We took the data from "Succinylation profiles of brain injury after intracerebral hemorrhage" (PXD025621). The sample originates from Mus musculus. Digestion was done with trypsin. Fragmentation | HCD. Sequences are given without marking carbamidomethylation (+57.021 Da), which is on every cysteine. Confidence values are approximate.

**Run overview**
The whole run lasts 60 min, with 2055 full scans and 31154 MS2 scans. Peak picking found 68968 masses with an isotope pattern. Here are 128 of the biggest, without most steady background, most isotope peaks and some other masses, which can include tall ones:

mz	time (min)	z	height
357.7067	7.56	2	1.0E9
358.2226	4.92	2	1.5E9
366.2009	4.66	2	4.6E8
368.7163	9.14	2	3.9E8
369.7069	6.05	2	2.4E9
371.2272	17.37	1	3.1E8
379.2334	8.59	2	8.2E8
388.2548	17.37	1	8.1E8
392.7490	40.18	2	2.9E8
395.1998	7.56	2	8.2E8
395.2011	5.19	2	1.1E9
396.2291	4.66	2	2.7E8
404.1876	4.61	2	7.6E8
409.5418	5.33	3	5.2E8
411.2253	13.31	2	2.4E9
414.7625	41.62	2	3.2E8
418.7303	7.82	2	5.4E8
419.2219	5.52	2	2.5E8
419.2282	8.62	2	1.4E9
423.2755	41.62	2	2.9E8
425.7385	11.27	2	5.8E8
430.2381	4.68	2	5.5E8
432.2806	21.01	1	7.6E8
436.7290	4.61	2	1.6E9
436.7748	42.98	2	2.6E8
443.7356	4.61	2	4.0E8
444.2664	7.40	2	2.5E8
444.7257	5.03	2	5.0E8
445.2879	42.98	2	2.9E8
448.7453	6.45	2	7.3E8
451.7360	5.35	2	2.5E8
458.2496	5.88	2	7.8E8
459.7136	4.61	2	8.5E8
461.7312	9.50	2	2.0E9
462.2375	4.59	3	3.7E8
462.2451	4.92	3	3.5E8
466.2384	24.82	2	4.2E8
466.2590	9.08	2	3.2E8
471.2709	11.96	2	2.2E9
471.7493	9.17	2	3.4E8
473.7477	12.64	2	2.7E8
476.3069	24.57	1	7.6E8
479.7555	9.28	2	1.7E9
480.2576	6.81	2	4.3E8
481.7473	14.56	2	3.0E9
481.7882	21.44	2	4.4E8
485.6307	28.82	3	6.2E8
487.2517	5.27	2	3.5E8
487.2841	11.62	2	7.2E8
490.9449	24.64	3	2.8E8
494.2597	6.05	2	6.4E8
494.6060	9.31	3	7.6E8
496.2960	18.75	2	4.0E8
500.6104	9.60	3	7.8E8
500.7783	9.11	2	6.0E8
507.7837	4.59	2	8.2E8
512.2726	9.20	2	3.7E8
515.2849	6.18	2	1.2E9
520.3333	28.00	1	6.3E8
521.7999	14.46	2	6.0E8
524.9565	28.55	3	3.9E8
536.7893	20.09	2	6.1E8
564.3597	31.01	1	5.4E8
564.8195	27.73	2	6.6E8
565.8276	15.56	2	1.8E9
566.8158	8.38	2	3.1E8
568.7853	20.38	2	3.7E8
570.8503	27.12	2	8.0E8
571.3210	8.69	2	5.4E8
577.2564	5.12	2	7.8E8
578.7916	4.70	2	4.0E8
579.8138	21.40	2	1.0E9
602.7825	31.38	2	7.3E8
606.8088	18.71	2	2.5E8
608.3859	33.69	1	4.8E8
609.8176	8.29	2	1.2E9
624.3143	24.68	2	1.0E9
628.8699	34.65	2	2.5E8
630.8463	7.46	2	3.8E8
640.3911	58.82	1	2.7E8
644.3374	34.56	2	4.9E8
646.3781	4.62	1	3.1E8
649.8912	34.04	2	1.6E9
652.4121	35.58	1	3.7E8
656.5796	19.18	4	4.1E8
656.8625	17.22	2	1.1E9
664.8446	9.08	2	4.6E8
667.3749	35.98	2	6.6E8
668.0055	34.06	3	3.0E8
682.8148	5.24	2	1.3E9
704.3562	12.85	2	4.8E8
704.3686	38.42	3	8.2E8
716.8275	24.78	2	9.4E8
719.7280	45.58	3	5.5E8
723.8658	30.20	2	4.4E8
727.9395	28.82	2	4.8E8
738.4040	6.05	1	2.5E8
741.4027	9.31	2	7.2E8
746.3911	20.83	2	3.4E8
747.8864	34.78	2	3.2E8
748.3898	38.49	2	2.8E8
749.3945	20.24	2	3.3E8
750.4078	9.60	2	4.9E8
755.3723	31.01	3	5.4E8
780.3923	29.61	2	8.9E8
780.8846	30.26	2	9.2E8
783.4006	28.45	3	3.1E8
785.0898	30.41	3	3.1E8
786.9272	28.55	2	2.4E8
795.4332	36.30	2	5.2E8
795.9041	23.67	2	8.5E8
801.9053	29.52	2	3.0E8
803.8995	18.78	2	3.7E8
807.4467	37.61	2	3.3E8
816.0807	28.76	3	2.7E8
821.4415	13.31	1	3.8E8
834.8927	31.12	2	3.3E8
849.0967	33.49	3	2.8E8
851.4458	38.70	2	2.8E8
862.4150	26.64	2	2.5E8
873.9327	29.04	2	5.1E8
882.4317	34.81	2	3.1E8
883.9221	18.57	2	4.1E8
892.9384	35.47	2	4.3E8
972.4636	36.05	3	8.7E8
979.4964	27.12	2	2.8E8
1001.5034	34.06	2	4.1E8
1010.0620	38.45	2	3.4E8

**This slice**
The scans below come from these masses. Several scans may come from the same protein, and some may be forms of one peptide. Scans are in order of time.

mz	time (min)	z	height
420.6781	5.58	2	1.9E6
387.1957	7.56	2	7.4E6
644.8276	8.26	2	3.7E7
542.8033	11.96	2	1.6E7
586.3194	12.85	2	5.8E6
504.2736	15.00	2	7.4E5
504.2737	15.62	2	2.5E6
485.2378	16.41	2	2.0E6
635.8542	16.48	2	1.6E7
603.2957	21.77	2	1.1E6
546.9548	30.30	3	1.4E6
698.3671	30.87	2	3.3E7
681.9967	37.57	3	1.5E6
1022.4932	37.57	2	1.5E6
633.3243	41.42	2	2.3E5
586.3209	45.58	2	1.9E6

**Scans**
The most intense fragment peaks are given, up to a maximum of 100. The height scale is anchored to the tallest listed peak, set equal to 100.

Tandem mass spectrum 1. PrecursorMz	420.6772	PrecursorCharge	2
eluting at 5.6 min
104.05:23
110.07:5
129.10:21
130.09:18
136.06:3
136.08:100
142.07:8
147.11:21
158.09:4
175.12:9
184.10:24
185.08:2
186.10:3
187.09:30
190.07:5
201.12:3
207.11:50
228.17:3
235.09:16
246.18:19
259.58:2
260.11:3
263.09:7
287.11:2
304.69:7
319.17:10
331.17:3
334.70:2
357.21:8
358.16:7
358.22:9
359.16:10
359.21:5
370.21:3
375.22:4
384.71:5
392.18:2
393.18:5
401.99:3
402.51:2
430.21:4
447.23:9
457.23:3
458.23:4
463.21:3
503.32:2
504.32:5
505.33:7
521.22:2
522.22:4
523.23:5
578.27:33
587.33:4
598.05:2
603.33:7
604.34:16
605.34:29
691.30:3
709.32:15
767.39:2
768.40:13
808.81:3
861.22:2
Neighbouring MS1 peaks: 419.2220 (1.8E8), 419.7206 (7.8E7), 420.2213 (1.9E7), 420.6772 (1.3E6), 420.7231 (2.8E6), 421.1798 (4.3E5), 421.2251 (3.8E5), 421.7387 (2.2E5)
Candidate peptides:
1. MMMQSGR (fairly high)
Source protein: ADP/ATP translocase 1 (Slc25a4, P48962) (or a close relative)
Labelled peaks: 175.12 [y1], 319.17 [y3], 447.23 [y4], 578.27 [y5], 709.32 [y6], 263.09 [b2], 158.09 [y1-NH3], 430.21 [y4-NH3], 691.30 [y6-H2O], 235.09 [a2], 104.05 [imm M]

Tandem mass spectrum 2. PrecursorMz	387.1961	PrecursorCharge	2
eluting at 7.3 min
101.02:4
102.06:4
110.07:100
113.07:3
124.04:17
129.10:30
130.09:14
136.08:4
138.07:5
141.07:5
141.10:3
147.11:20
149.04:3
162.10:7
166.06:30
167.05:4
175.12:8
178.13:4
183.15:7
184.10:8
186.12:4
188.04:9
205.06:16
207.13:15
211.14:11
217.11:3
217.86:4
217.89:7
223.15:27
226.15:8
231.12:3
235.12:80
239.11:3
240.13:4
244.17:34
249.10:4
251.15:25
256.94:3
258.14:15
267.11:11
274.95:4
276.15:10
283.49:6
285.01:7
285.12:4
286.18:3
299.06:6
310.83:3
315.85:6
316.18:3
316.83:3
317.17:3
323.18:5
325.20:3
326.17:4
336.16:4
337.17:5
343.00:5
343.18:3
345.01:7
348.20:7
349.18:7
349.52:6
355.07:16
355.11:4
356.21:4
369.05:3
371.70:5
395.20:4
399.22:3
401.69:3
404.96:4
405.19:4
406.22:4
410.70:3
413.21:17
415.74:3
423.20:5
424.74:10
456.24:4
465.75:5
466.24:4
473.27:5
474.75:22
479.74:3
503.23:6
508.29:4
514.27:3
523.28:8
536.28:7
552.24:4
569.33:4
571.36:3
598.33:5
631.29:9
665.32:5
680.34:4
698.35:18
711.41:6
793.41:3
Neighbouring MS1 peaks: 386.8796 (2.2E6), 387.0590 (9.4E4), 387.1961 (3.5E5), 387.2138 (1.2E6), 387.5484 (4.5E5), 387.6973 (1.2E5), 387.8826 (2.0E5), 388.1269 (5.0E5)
Candidate peptides:
1. GM(ox)LPDPK (low)
Source protein: ADP/ATP translocase 1 (Slc25a4, P48962) (or a close relative), if the peptide is right
Labelled peaks: 147.11 [y1], 244.17 [y2], 456.24 [y4], 569.33 [y5], 205.06 [b2], 129.10 [y1-H2O], 130.09 [y1-NH3], 226.15 [y2-H2O], 698.35 [y6-H2O], 141.07 [b2-CH4SO]

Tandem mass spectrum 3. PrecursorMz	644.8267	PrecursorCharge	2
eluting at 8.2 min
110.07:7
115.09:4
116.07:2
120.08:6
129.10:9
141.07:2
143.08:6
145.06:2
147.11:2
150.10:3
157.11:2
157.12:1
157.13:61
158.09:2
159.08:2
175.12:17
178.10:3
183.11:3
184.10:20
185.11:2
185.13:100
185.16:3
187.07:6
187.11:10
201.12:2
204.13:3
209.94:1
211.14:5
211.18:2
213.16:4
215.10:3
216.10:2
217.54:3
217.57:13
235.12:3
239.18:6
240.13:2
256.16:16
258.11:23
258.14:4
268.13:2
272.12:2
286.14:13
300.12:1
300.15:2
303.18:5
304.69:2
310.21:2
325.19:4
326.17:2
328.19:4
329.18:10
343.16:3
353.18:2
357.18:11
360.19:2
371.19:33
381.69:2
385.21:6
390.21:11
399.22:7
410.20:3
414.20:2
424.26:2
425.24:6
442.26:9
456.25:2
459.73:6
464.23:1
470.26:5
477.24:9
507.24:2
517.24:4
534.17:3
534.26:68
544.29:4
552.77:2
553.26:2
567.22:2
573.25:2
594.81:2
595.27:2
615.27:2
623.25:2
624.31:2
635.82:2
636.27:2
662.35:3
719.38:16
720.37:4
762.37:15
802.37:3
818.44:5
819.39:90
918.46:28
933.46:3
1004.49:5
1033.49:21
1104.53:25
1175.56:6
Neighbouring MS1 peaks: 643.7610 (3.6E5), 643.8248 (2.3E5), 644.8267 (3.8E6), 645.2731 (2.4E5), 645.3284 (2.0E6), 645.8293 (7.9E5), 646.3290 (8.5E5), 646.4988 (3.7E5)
Candidate peptides:
1. LAADVGK(succ)GSSQR (high)
Source protein: ADP/ATP translocase 1 (Slc25a4, P48962)
Labelled peaks: 175.12 [y1], 303.18 [y2], 390.21 [y3], 477.24 [y4], 534.26 [y5], 762.37 [y6], 381.69 [y6++], 819.39 [y7], 410.20 [y7++], 918.46 [y8], 459.73 [y8++], 1033.49 [y9], 1104.53 [y10], 1175.56 [y11], 185.13 [b2], 256.16 [b3], 371.19 [b4], 470.26 [b5], 158.09 [y1-NH3], 802.37 [y7-NH3], 353.18 [b4-H2O], 157.13 [a2], 442.26 [a5], 635.82 [p-H2O++], 115.09 [internal-AA-CO], 143.08 [internal-AA], 145.06 [internal-GS], 159.08 [internal-AD-CO], 187.07 [internal-AD], 187.11 [internal-DV-CO], 215.10 [internal-DV], 216.10 [internal-SQ], 258.11 [internal-AAD], 258.14 [internal-GK(succ)-CO], 272.12 [internal-DVG], 286.14 [internal-GK(succ)], 343.16 [internal-GK(succ)G], 357.18 [internal-AADV], 385.21 [internal-VGK(succ)]

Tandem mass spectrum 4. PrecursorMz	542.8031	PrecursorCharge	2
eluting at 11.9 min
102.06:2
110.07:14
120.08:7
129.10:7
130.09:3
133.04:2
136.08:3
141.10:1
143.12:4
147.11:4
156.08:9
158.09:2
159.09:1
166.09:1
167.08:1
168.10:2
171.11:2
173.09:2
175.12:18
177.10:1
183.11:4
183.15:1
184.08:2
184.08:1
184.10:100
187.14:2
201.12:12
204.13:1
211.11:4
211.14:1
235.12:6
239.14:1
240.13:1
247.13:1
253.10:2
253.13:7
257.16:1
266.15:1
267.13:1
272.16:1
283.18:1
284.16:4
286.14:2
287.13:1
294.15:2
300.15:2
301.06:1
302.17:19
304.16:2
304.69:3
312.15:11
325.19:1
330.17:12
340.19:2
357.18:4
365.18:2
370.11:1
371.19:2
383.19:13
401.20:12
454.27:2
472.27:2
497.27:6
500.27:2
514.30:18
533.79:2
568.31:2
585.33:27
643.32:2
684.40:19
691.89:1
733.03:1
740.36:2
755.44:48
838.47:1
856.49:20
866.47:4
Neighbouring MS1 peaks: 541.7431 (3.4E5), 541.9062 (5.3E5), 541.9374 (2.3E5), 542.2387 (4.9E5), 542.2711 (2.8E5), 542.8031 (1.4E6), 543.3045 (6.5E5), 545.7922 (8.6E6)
Candidate peptides:
1. K(succ)TAVAPIER (fairly high)
Source protein: ADP/ATP translocase 1 (Slc25a4, P48962) (or a close relative)
Labelled peaks: 175.12 [y1], 304.16 [y2], 514.30 [y4], 585.33 [y5], 684.40 [y6], 755.44 [y7], 856.49 [y8], 330.17 [b2], 401.20 [b3], 500.27 [b4], 158.09 [y1-NH3], 287.13 [y2-NH3], 497.27 [y4-NH3], 568.31 [y5-NH3], 838.47 [y8-H2O], 312.15 [b2-H2O], 383.19 [b3-H2O], 201.12 [a1], 302.17 [a2], 472.27 [a4], 533.79 [p-H2O++], 143.12 [internal-AV-CO], 171.11 [internal-AV], 173.09 [internal-TA], 183.15 [internal-PI-CO], 211.14 [internal-PI], 272.16 [internal-TAV], 340.19 [internal-PIE], 102.06 [imm E]

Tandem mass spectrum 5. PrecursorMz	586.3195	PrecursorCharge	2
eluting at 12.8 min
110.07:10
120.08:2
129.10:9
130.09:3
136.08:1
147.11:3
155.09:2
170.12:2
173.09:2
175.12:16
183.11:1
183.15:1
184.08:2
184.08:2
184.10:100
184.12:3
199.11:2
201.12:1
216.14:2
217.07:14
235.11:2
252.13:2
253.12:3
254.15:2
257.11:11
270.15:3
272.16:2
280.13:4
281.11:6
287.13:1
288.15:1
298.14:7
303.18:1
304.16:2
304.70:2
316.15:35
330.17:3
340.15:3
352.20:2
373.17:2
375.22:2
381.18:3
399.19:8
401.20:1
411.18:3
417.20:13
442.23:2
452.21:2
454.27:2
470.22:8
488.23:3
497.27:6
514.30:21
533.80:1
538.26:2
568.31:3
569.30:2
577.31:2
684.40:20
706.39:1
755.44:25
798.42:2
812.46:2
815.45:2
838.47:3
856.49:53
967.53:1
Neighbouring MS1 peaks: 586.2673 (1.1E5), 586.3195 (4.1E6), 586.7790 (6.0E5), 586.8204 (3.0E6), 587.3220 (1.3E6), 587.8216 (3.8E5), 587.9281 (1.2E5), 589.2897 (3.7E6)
Relative to scan 4, this peptide measures about 87.03 Da heavier. The peaks in common include scan 4's y1, y2, y4, y6, y7 and y8. Moved by the same mass: that scan's b2 to 417.20 (b3 here), b3 to 488.23 (b4 here).
Candidate peptides:
1. SK(succ)TAVAPIER (fairly high)
Source protein: ADP/ATP translocase 1 (Slc25a4, P48962) (or a close relative)
Labelled peaks: 175.12 [y1], 304.16 [y2], 514.30 [y4], 684.40 [y6], 755.44 [y7], 856.49 [y8], 316.15 [b2], 417.20 [b3], 488.23 [b4], 287.13 [y2-NH3], 497.27 [y4-NH3], 568.31 [y5-NH3], 838.47 [y8-H2O], 533.80 [y9-H2O++], 298.14 [b2-H2O], 399.19 [b3-H2O], 470.22 [b4-H2O], 569.30 [b5-H2O], 288.15 [a2], 577.31 [p-H2O++], 173.09 [internal-TA], 330.17 [internal-K(succ)T], 401.20 [internal-K(succ)TA]

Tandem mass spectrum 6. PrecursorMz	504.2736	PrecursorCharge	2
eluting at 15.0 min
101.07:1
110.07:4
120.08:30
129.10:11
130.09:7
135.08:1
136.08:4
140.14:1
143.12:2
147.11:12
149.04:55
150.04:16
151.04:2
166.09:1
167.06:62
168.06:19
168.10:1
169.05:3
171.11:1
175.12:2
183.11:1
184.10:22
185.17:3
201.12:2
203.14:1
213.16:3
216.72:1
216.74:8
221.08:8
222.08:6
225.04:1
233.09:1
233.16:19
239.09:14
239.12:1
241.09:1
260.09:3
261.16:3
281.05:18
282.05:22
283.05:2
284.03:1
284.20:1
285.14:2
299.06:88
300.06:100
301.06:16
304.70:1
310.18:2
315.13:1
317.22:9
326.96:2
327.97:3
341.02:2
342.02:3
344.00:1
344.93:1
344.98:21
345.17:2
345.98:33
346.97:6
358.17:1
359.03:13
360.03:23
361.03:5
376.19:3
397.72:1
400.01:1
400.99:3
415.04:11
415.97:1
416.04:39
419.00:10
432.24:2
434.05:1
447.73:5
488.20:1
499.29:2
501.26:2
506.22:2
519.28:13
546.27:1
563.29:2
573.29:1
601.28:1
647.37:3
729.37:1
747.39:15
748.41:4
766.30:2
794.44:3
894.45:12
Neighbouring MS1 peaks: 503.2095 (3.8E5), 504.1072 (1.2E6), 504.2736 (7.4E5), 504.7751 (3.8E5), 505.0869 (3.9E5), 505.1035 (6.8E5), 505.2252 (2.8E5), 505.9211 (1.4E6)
Candidate peptides:
1. IFK(succ)SDGLK (high)
Source protein: ADP/ATP translocase 1 (Slc25a4, P48962)
Labelled peaks: 147.11 [y1], 317.22 [y3], 432.24 [y4], 519.28 [y5], 747.39 [y6], 894.45 [y7], 447.73 [y7++], 261.16 [b2], 129.10 [y1-H2O], 130.09 [y1-NH3], 729.37 [y6-H2O], 233.16 [a2], 120.08 [imm F]

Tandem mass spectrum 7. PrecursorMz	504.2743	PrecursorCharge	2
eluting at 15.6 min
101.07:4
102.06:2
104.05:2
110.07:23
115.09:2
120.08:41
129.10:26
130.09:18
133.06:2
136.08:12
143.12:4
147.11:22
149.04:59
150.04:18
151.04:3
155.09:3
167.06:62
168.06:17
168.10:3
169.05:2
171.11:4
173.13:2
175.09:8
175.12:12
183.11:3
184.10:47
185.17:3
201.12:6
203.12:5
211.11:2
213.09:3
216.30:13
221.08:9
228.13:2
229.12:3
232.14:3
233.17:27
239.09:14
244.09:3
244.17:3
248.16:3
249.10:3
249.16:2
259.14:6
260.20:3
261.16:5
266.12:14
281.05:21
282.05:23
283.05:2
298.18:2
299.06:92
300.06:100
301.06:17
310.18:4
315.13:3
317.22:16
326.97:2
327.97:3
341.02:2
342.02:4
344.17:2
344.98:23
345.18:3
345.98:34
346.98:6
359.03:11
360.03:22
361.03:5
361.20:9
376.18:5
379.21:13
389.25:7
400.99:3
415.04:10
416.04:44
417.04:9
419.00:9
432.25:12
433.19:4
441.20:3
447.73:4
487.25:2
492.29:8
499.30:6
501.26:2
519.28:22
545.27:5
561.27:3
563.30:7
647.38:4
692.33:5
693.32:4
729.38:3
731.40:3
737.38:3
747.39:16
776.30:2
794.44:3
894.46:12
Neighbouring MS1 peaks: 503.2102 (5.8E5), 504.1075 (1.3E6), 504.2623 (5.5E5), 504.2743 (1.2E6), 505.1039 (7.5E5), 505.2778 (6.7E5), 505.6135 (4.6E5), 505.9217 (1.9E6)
Same precursor as scan 6. Shared peaks include that scan's b2, y1, y3, y4, y5, y6, y7 and y7++.
Candidate peptides:
1. IFK(succ)SDGLK (high)
Source protein: ADP/ATP translocase 1 (Slc25a4, P48962)
Labelled peaks: 147.11 [y1], 260.20 [y2], 317.22 [y3], 432.25 [y4], 519.28 [y5], 747.39 [y6], 894.46 [y7], 447.73 [y7++], 261.16 [b2], 129.10 [y1-H2O], 130.09 [y1-NH3], 501.26 [y5-H2O], 729.38 [y6-H2O], 233.17 [a2], 120.08 [imm F]

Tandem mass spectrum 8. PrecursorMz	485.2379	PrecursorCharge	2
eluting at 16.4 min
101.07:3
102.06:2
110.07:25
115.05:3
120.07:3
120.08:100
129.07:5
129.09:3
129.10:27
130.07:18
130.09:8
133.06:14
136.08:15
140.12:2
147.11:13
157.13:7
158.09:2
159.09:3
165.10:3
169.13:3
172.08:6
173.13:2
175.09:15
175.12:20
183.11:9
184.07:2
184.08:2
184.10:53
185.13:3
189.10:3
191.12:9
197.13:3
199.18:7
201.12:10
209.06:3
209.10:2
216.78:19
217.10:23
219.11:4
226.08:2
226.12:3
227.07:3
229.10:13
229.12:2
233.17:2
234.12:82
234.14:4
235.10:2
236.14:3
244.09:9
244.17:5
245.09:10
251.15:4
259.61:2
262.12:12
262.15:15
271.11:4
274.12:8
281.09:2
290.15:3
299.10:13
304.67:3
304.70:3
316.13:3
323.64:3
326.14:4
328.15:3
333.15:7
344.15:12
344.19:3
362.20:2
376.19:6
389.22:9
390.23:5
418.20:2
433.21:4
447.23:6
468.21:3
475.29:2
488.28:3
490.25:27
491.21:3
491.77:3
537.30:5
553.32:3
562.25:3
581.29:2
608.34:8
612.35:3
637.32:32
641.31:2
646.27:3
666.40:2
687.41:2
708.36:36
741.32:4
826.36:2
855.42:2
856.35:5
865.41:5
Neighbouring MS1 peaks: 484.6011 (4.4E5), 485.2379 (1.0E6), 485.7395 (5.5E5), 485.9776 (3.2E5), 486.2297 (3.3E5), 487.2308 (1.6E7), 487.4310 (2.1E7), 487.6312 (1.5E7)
Candidate peptides:
1. NFAFK(succ)DK (fairly high)
Source protein: ADP/ATP translocase 1 (Slc25a4, P48962) (or a close relative)
Labelled peaks: 147.11 [y1], 490.25 [y3], 637.32 [y4], 708.36 [y5], 855.42 [y6], 262.12 [b2], 333.15 [b3], 129.10 [y1-H2O], 130.09 [y1-NH3], 245.09 [b2-NH3], 316.13 [b3-NH3], 234.12 [a2], 447.23 [internal-AFK(succ)], 562.25 [internal-AFK(succ)D], 120.08 [imm F]

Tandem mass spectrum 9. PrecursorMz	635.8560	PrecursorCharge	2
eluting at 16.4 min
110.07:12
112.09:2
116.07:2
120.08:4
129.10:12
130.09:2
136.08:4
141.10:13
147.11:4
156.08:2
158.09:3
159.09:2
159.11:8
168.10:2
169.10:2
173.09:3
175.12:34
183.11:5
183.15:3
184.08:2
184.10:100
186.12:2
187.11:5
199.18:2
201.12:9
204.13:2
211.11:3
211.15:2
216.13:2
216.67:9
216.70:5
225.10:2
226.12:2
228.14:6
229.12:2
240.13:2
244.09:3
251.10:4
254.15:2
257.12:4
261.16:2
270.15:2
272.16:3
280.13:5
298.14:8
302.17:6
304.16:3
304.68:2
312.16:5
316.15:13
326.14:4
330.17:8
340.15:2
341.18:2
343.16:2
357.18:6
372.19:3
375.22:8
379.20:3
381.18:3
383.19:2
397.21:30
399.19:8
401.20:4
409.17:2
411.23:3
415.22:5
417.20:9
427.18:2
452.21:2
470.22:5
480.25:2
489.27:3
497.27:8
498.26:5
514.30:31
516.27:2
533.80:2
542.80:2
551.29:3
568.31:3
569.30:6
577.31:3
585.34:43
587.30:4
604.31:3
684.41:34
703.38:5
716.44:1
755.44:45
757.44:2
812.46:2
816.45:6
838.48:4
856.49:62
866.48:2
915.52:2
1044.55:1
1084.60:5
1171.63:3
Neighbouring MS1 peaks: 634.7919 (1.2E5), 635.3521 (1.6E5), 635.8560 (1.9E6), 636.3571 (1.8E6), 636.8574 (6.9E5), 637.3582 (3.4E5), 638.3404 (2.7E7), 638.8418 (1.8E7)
Relative to scan 5, the neutral mass is about 99.07 Da heavier. Shared peaks include that scan's y1, y2, y4, y6, y7 and y8. Moved by the same mass: that scan's b2 to 415.22 (b3 here), b3 to 516.27 (b4 here), b4 to 587.30 (b5 here).
Candidate peptides:
1. VSK(succ)TAVAPIER (fairly high)
Source protein: ADP/ATP translocase 1 (Slc25a4, P48962) (or a close relative)
Labelled peaks: 175.12 [y1], 304.16 [y2], 514.30 [y4], 585.34 [y5], 684.41 [y6], 755.44 [y7], 856.49 [y8], 1084.60 [y9], 542.80 [y9++], 1171.63 [y10], 187.11 [b2], 415.22 [b3], 516.27 [b4], 587.30 [b5], 158.09 [y1-NH3], 497.27 [y4-NH3], 568.31 [y5-NH3], 838.48 [y8-H2O], 533.80 [y9-H2O++], 577.31 [y10-H2O++], 169.10 [b2-H2O], 397.21 [b3-H2O], 498.26 [b4-H2O], 569.30 [b5-H2O], 159.11 [a2], 173.09 [internal-TA], 183.15 [internal-PI-CO], 211.15 [internal-PI], 254.15 [internal-TAV-H2O], 272.16 [internal-TAV], 298.14 [internal-SK(succ)-H2O], 302.17 [internal-K(succ)T-CO], 312.16 [internal-K(succ)T-H2O], 316.15 [internal-SK(succ)], 330.17 [internal-K(succ)T], 383.19 [internal-K(succ)TA-H2O], 399.19 [internal-SK(succ)T-H2O], 401.20 [internal-K(succ)TA], 411.23 [internal-APIE], 417.20 [internal-SK(succ)T], 112.09 [imm R-NH3]

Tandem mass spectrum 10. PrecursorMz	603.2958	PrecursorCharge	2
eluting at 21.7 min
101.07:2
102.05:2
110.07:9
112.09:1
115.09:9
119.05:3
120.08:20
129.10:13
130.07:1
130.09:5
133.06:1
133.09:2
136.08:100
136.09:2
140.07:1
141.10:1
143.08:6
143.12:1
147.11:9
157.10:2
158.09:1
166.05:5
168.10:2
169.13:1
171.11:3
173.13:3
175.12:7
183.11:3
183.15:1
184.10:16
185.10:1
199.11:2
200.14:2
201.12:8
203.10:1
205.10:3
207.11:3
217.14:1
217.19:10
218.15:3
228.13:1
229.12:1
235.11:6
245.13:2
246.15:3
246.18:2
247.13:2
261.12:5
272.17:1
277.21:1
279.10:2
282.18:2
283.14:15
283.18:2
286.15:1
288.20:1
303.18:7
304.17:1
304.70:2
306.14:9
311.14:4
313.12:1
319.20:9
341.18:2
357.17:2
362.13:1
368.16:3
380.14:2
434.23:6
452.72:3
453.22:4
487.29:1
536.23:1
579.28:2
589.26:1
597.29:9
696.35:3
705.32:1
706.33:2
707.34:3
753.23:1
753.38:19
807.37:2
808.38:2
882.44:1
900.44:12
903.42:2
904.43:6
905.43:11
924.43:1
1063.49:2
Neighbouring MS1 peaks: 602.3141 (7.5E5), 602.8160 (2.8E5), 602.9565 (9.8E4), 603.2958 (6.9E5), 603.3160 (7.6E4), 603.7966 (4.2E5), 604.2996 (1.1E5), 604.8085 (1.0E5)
Candidate peptides:
1. AAYFGVYDTAK (high)
Source protein: ADP/ATP translocase 1 (Slc25a4, P48962)
Labelled peaks: 147.11 [y1], 218.15 [y2], 319.20 [y3], 434.23 [y4], 597.29 [y5], 696.35 [y6], 753.38 [y7], 900.44 [y8], 143.08 [b2], 306.14 [b3], 129.10 [y1-H2O], 130.09 [y1-NH3], 200.14 [y2-H2O], 201.12 [y2-NH3], 579.28 [y5-H2O], 882.44 [y8-H2O], 115.09 [a2], 157.10 [internal-GV], 205.10 [internal-FG], 207.11 [internal-AY-CO], 235.11 [internal-AY], 279.10 [internal-YD], 283.14 [internal-YF-CO], 304.17 [internal-FGV], 311.14 [internal-YF], 362.13 [internal-YDT-H2O], 368.16 [internal-YFG], 380.14 [internal-YDT], 120.08 [imm F], 136.08 [imm Y]

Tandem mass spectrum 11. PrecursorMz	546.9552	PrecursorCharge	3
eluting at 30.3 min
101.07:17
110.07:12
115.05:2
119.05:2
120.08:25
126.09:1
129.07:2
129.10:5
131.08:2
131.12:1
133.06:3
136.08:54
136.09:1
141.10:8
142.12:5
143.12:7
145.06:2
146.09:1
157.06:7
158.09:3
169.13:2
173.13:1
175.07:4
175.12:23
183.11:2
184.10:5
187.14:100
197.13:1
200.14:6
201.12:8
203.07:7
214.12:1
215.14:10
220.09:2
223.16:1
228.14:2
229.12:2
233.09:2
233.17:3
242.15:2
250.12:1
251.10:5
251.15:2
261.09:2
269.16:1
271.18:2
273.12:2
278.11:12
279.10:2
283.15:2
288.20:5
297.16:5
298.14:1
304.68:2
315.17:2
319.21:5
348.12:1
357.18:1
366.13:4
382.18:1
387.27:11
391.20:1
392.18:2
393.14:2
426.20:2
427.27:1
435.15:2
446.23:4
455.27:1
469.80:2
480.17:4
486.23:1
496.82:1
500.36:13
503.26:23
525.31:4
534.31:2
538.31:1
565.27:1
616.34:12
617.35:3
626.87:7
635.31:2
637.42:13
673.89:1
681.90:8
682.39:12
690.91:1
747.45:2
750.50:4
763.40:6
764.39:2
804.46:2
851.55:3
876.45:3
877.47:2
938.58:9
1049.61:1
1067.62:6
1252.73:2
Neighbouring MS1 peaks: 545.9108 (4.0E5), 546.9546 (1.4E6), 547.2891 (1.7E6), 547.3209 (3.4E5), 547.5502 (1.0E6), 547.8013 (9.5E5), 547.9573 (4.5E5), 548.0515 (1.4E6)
Candidate peptides:
1. DK(succ)YKQIFLGGVDR (low)
2. DKYK(succ)QIFLGGVDR (low)
The site of the modification is ambiguous.
Source protein: ADP/ATP translocase 1 (Slc25a4, P48962)
Labelled peaks (best match): 175.12 [y1], 446.23 [y4], 503.26 [y5], 616.34 [y6], 763.40 [y7], 635.31 [b4], 382.18 [b5++], 876.45 [b6], 158.09 [y1-NH3], 273.12 [y2-NH3], 486.23 [y5-NH3], 214.12 [internal-GGV], 228.14 [internal-LGG], 101.07 [imm Q], 120.08 [imm F], 136.08 [imm Y]

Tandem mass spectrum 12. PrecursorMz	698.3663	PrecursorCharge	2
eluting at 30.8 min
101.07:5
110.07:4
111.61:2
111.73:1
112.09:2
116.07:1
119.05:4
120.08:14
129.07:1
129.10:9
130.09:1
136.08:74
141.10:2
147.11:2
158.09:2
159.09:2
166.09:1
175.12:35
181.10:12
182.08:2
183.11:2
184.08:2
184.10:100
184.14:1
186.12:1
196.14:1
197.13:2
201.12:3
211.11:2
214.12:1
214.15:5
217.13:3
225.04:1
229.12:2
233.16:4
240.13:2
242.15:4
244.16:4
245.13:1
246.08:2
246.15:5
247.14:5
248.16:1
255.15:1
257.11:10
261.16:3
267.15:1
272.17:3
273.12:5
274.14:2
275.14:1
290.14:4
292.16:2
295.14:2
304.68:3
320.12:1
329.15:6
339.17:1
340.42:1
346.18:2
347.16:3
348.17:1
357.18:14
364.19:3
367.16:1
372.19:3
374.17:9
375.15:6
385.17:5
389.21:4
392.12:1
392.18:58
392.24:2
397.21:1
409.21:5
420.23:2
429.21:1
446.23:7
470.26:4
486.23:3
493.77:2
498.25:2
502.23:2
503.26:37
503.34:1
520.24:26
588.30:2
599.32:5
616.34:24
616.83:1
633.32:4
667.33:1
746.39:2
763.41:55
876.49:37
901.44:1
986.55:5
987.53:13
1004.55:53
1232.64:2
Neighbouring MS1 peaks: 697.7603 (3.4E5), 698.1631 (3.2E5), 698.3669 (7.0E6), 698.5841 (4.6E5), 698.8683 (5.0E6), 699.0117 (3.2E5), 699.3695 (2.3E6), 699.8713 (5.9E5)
Candidate peptides:
1. YK(succ)QIFLGGVDR (high)
Source protein: ADP/ATP translocase 1 (Slc25a4, P48962)
Labelled peaks: 175.12 [y1], 290.14 [y2], 389.21 [y3], 446.23 [y4], 503.26 [y5], 616.34 [y6], 763.41 [y7], 876.49 [y8], 1004.55 [y9], 392.18 [b2], 520.24 [b3], 633.32 [b4], 158.09 [y1-NH3], 273.12 [y2-NH3], 372.19 [y3-NH3], 429.21 [y4-NH3], 486.23 [y5-NH3], 599.32 [y6-NH3], 746.39 [y7-NH3], 986.55 [y9-H2O], 987.53 [y9-NH3], 493.77 [y9-H2O++], 374.17 [b2-H2O], 375.15 [b2-NH3], 502.23 [b3-H2O], 364.19 [a2], 214.12 [internal-GGV], 214.15 [internal-QI-CO], 233.16 [internal-IF-CO], 242.15 [internal-QI], 261.16 [internal-IF], 329.15 [internal-GGVD], 357.18 [internal-K(succ)Q], 470.26 [internal-K(succ)QI], 101.07 [imm Q], 112.09 [imm R-NH3], 120.08 [imm F], 136.08 [imm Y]

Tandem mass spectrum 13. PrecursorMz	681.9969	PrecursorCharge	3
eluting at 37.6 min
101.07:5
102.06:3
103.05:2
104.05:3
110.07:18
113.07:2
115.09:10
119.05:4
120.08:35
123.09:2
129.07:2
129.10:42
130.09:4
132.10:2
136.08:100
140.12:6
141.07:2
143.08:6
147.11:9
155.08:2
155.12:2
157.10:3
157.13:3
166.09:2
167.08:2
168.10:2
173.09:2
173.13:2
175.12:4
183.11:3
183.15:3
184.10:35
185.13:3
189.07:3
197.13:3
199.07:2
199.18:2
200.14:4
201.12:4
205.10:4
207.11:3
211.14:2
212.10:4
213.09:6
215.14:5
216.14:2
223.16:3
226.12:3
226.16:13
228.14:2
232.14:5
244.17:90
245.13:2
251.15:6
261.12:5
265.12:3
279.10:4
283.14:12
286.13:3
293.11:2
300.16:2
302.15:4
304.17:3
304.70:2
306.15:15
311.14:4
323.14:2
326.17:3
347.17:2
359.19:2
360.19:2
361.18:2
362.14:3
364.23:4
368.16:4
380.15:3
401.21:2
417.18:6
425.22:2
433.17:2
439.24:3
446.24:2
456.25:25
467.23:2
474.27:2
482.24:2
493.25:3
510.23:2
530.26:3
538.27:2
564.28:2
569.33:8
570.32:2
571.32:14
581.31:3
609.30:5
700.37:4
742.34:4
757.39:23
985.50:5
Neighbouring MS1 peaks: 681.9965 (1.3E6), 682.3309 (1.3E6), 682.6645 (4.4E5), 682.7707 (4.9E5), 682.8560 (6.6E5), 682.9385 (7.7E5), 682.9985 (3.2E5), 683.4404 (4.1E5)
Against scan 10, this peptide measures about 838.39 Da heavier. The peaks in common include scan 10's b2, b3 and y1.
Candidate peptides:
1. AAYFGVYDTAK(succ)GMLPDPK (high)
Source protein: ADP/ATP translocase 1 (Slc25a4, P48962)
Labelled peaks: 147.11 [y1], 244.17 [y2], 359.19 [y3], 456.25 [y4], 569.33 [y5], 700.37 [y6], 757.39 [y7], 985.50 [y8], 493.25 [y8++], 143.08 [b2], 306.15 [b3], 510.23 [b5], 609.30 [b6], 129.10 [y1-H2O], 130.09 [y1-NH3], 226.16 [y2-H2O], 115.09 [a2], 482.24 [a5], 581.31 [a6], 155.08 [internal-TA-H2O], 157.10 [internal-GV], 173.09 [internal-TA], 183.15 [internal-LP-CO], 189.07 [internal-GM], 205.10 [internal-FG], 211.14 [internal-LP], 213.09 [internal-PD], 245.13 [internal-ML], 279.10 [internal-YD], 283.14 [internal-YF-CO], 300.16 [internal-AK(succ)], 302.15 [internal-GML], 304.17 [internal-FGV], 311.14 [internal-YF], 362.14 [internal-YDT-H2O], 368.16 [internal-YFG], 380.15 [internal-YDT], 417.18 [internal-K(succ)GM], 530.26 [internal-K(succ)GML], 104.05 [imm M], 120.08 [imm F], 136.08 [imm Y]

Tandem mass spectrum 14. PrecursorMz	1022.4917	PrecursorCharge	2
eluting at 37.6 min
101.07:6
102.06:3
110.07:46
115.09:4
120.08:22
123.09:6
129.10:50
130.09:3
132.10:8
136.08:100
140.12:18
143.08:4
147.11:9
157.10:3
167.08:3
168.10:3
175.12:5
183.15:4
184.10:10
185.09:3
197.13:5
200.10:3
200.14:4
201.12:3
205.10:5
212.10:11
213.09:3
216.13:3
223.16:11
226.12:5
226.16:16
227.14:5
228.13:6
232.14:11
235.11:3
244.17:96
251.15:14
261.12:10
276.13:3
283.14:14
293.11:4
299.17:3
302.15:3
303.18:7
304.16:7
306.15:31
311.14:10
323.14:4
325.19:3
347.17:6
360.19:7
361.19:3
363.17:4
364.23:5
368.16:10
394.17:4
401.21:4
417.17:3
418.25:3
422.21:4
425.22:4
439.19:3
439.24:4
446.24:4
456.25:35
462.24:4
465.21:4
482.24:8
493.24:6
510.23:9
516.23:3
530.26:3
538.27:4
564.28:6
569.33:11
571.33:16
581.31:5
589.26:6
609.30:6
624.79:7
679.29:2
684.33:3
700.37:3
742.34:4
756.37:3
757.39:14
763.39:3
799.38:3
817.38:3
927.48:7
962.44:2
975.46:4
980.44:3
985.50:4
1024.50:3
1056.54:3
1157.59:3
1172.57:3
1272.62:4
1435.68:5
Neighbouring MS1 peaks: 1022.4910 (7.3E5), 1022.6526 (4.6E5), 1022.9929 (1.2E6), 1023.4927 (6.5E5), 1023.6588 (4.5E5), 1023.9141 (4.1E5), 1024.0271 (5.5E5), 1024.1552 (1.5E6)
Same neutral mass as scan 13, in a different charge state and at about the same time. Shared peaks include scan 13's b6, y1, y2, y4, y5, y6, y7 and y8.
Candidate peptides:
1. AAYFGVYDTAK(succ)GMLPDPK (high)
Source protein: ADP/ATP translocase 1 (Slc25a4, P48962)
Labelled peaks: 147.11 [y1], 244.17 [y2], 456.25 [y4], 569.33 [y5], 700.37 [y6], 757.39 [y7], 985.50 [y8], 1056.54 [y9], 1157.59 [y10], 1272.62 [y11], 1435.68 [y12], 143.08 [b2], 306.15 [b3], 510.23 [b5], 609.30 [b6], 129.10 [y1-H2O], 130.09 [y1-NH3], 226.16 [y2-H2O], 227.14 [y2-NH3], 115.09 [a2], 482.24 [a5], 157.10 [internal-GV], 185.09 [internal-PD-CO], 205.10 [internal-FG], 213.09 [internal-PD], 235.11 [internal-AY], 283.14 [internal-YF-CO], 302.15 [internal-GML], 304.16 [internal-FGV], 311.14 [internal-YF], 368.16 [internal-YFG], 516.23 [internal-DTAK(succ)], 530.26 [internal-K(succ)GML], 120.08 [imm F], 136.08 [imm Y]

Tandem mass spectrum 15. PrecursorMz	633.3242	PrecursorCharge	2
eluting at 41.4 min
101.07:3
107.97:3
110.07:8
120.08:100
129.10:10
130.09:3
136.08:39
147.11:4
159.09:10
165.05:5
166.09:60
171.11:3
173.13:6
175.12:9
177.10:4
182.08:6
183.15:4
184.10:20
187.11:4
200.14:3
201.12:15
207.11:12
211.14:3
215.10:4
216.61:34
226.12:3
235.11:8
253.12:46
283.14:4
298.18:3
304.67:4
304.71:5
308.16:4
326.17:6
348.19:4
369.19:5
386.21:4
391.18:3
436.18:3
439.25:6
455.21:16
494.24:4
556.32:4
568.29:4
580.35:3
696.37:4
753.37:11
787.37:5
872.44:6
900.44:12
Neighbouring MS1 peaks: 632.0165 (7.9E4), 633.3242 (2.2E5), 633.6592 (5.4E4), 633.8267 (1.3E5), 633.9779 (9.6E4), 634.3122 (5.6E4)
Candidate peptides:
1. IPK(succ)EQGFLSF (fairly high)
Source protein: ADP/ATP translocase 1 (Slc25a4, P48962)
Labelled peaks: 166.09 [y1], 253.12 [y2], 211.14 [b2], 439.25 [b3], 568.29 [b4], 753.37 [b6], 900.44 [b7], 235.11 [y2-H2O], 348.19 [y3-H2O], 183.15 [a2], 173.13 [internal-LS-CO], 201.12 [internal-LS], 298.18 [internal-PK(succ)-CO], 326.17 [internal-PK(succ)], 455.21 [internal-PK(succ)E], 101.07 [imm Q], 120.08 [imm F]

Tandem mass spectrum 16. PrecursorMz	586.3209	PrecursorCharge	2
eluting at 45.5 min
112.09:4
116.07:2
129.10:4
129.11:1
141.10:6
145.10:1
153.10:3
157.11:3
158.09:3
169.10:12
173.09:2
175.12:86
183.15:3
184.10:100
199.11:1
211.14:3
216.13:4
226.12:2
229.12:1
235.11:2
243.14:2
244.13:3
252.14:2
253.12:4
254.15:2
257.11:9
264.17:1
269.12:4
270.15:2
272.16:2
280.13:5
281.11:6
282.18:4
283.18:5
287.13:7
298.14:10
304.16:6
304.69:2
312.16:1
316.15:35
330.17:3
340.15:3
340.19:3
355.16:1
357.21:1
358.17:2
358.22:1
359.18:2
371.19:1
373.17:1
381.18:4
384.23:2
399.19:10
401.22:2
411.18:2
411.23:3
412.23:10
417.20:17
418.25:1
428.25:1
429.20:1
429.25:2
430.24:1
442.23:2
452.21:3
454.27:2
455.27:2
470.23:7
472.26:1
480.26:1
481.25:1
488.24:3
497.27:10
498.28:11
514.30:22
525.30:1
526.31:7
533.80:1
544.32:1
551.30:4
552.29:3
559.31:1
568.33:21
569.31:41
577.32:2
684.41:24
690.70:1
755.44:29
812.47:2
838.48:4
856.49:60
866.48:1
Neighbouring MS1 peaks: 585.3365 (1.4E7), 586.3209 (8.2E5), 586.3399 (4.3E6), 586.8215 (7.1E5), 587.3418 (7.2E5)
The same precursor as scan 5, but 33 min later. The peaks in common include that scan's b3, b4, y1, y2, y4, y6, y7 and y8.
Candidate peptides:
1. SK(succ)TAVAPIER (fairly high)
Source protein: ADP/ATP translocase 1 (Slc25a4, P48962) (or a close relative)
Labelled peaks: 175.12 [y1], 304.16 [y2], 514.30 [y4], 684.41 [y6], 755.44 [y7], 856.49 [y8], 316.15 [b2], 417.20 [b3], 488.24 [b4], 157.11 [y1-H2O], 158.09 [y1-NH3], 287.13 [y2-NH3], 497.27 [y4-NH3], 838.48 [y8-H2O], 533.80 [y9-H2O++], 298.14 [b2-H2O], 399.19 [b3-H2O], 470.23 [b4-H2O], 577.32 [p-H2O++], 141.10 [internal-AP-CO], 145.10 [internal-TA-CO], 169.10 [internal-AP], 173.09 [internal-TA], 183.15 [internal-PI-CO], 211.14 [internal-PI], 243.14 [internal-IE], 254.15 [internal-TAV-H2O], 272.16 [internal-TAV], 282.18 [internal-API], 312.16 [internal-K(succ)T-H2O], 330.17 [internal-K(succ)T], 411.23 [internal-APIE], 112.09 [imm R-NH3], 129.11 [imm R]

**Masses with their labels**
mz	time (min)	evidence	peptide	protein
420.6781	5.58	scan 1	MMMQSGR	Slc25a4 (or a close relative)
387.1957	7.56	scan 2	GM(ox)LPDPK (uncertain)	Slc25a4 (or a close relative), if the peptide is right
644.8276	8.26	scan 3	LAADVGK(succ)GSSQR	Slc25a4
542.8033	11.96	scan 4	K(succ)TAVAPIER	Slc25a4 (or a close relative)
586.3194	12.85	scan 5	SK(succ)TAVAPIER	Slc25a4 (or a close relative)
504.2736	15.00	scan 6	IFK(succ)SDGLK	Slc25a4
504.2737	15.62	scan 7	IFK(succ)SDGLK	Slc25a4
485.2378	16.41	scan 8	NFAFK(succ)DK	Slc25a4 (or a close relative)
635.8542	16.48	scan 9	VSK(succ)TAVAPIER	Slc25a4 (or a close relative)
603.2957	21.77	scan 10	AAYFGVYDTAK	Slc25a4
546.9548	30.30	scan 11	DK(succ)YKQIFLGGVDR (site uncertain)	Slc25a4
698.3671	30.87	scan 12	YK(succ)QIFLGGVDR	Slc25a4
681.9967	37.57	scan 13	AAYFGVYDTAK(succ)GMLPDPK	Slc25a4
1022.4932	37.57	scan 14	AAYFGVYDTAK(succ)GMLPDPK	Slc25a4
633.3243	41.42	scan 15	IPK(succ)EQGFLSF	Slc25a4
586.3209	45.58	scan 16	SK(succ)TAVAPIER	Slc25a4 (or a close relative)

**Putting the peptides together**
- Scans 1, 3, 4, 5, 6, 7, 8, 9, 10, 11, 12, 13, 14, 15 and 16: 12 peptides of ADP/ATP translocase 1 (Slc25a4, P48962). These scans cover residues 21-31, 61-70, 88-105, 141-152, 164-171, 189-206 and 238-244 of its 298 residues. 5 of the peptides could also come from a close relative. Scan 2 may belong here too.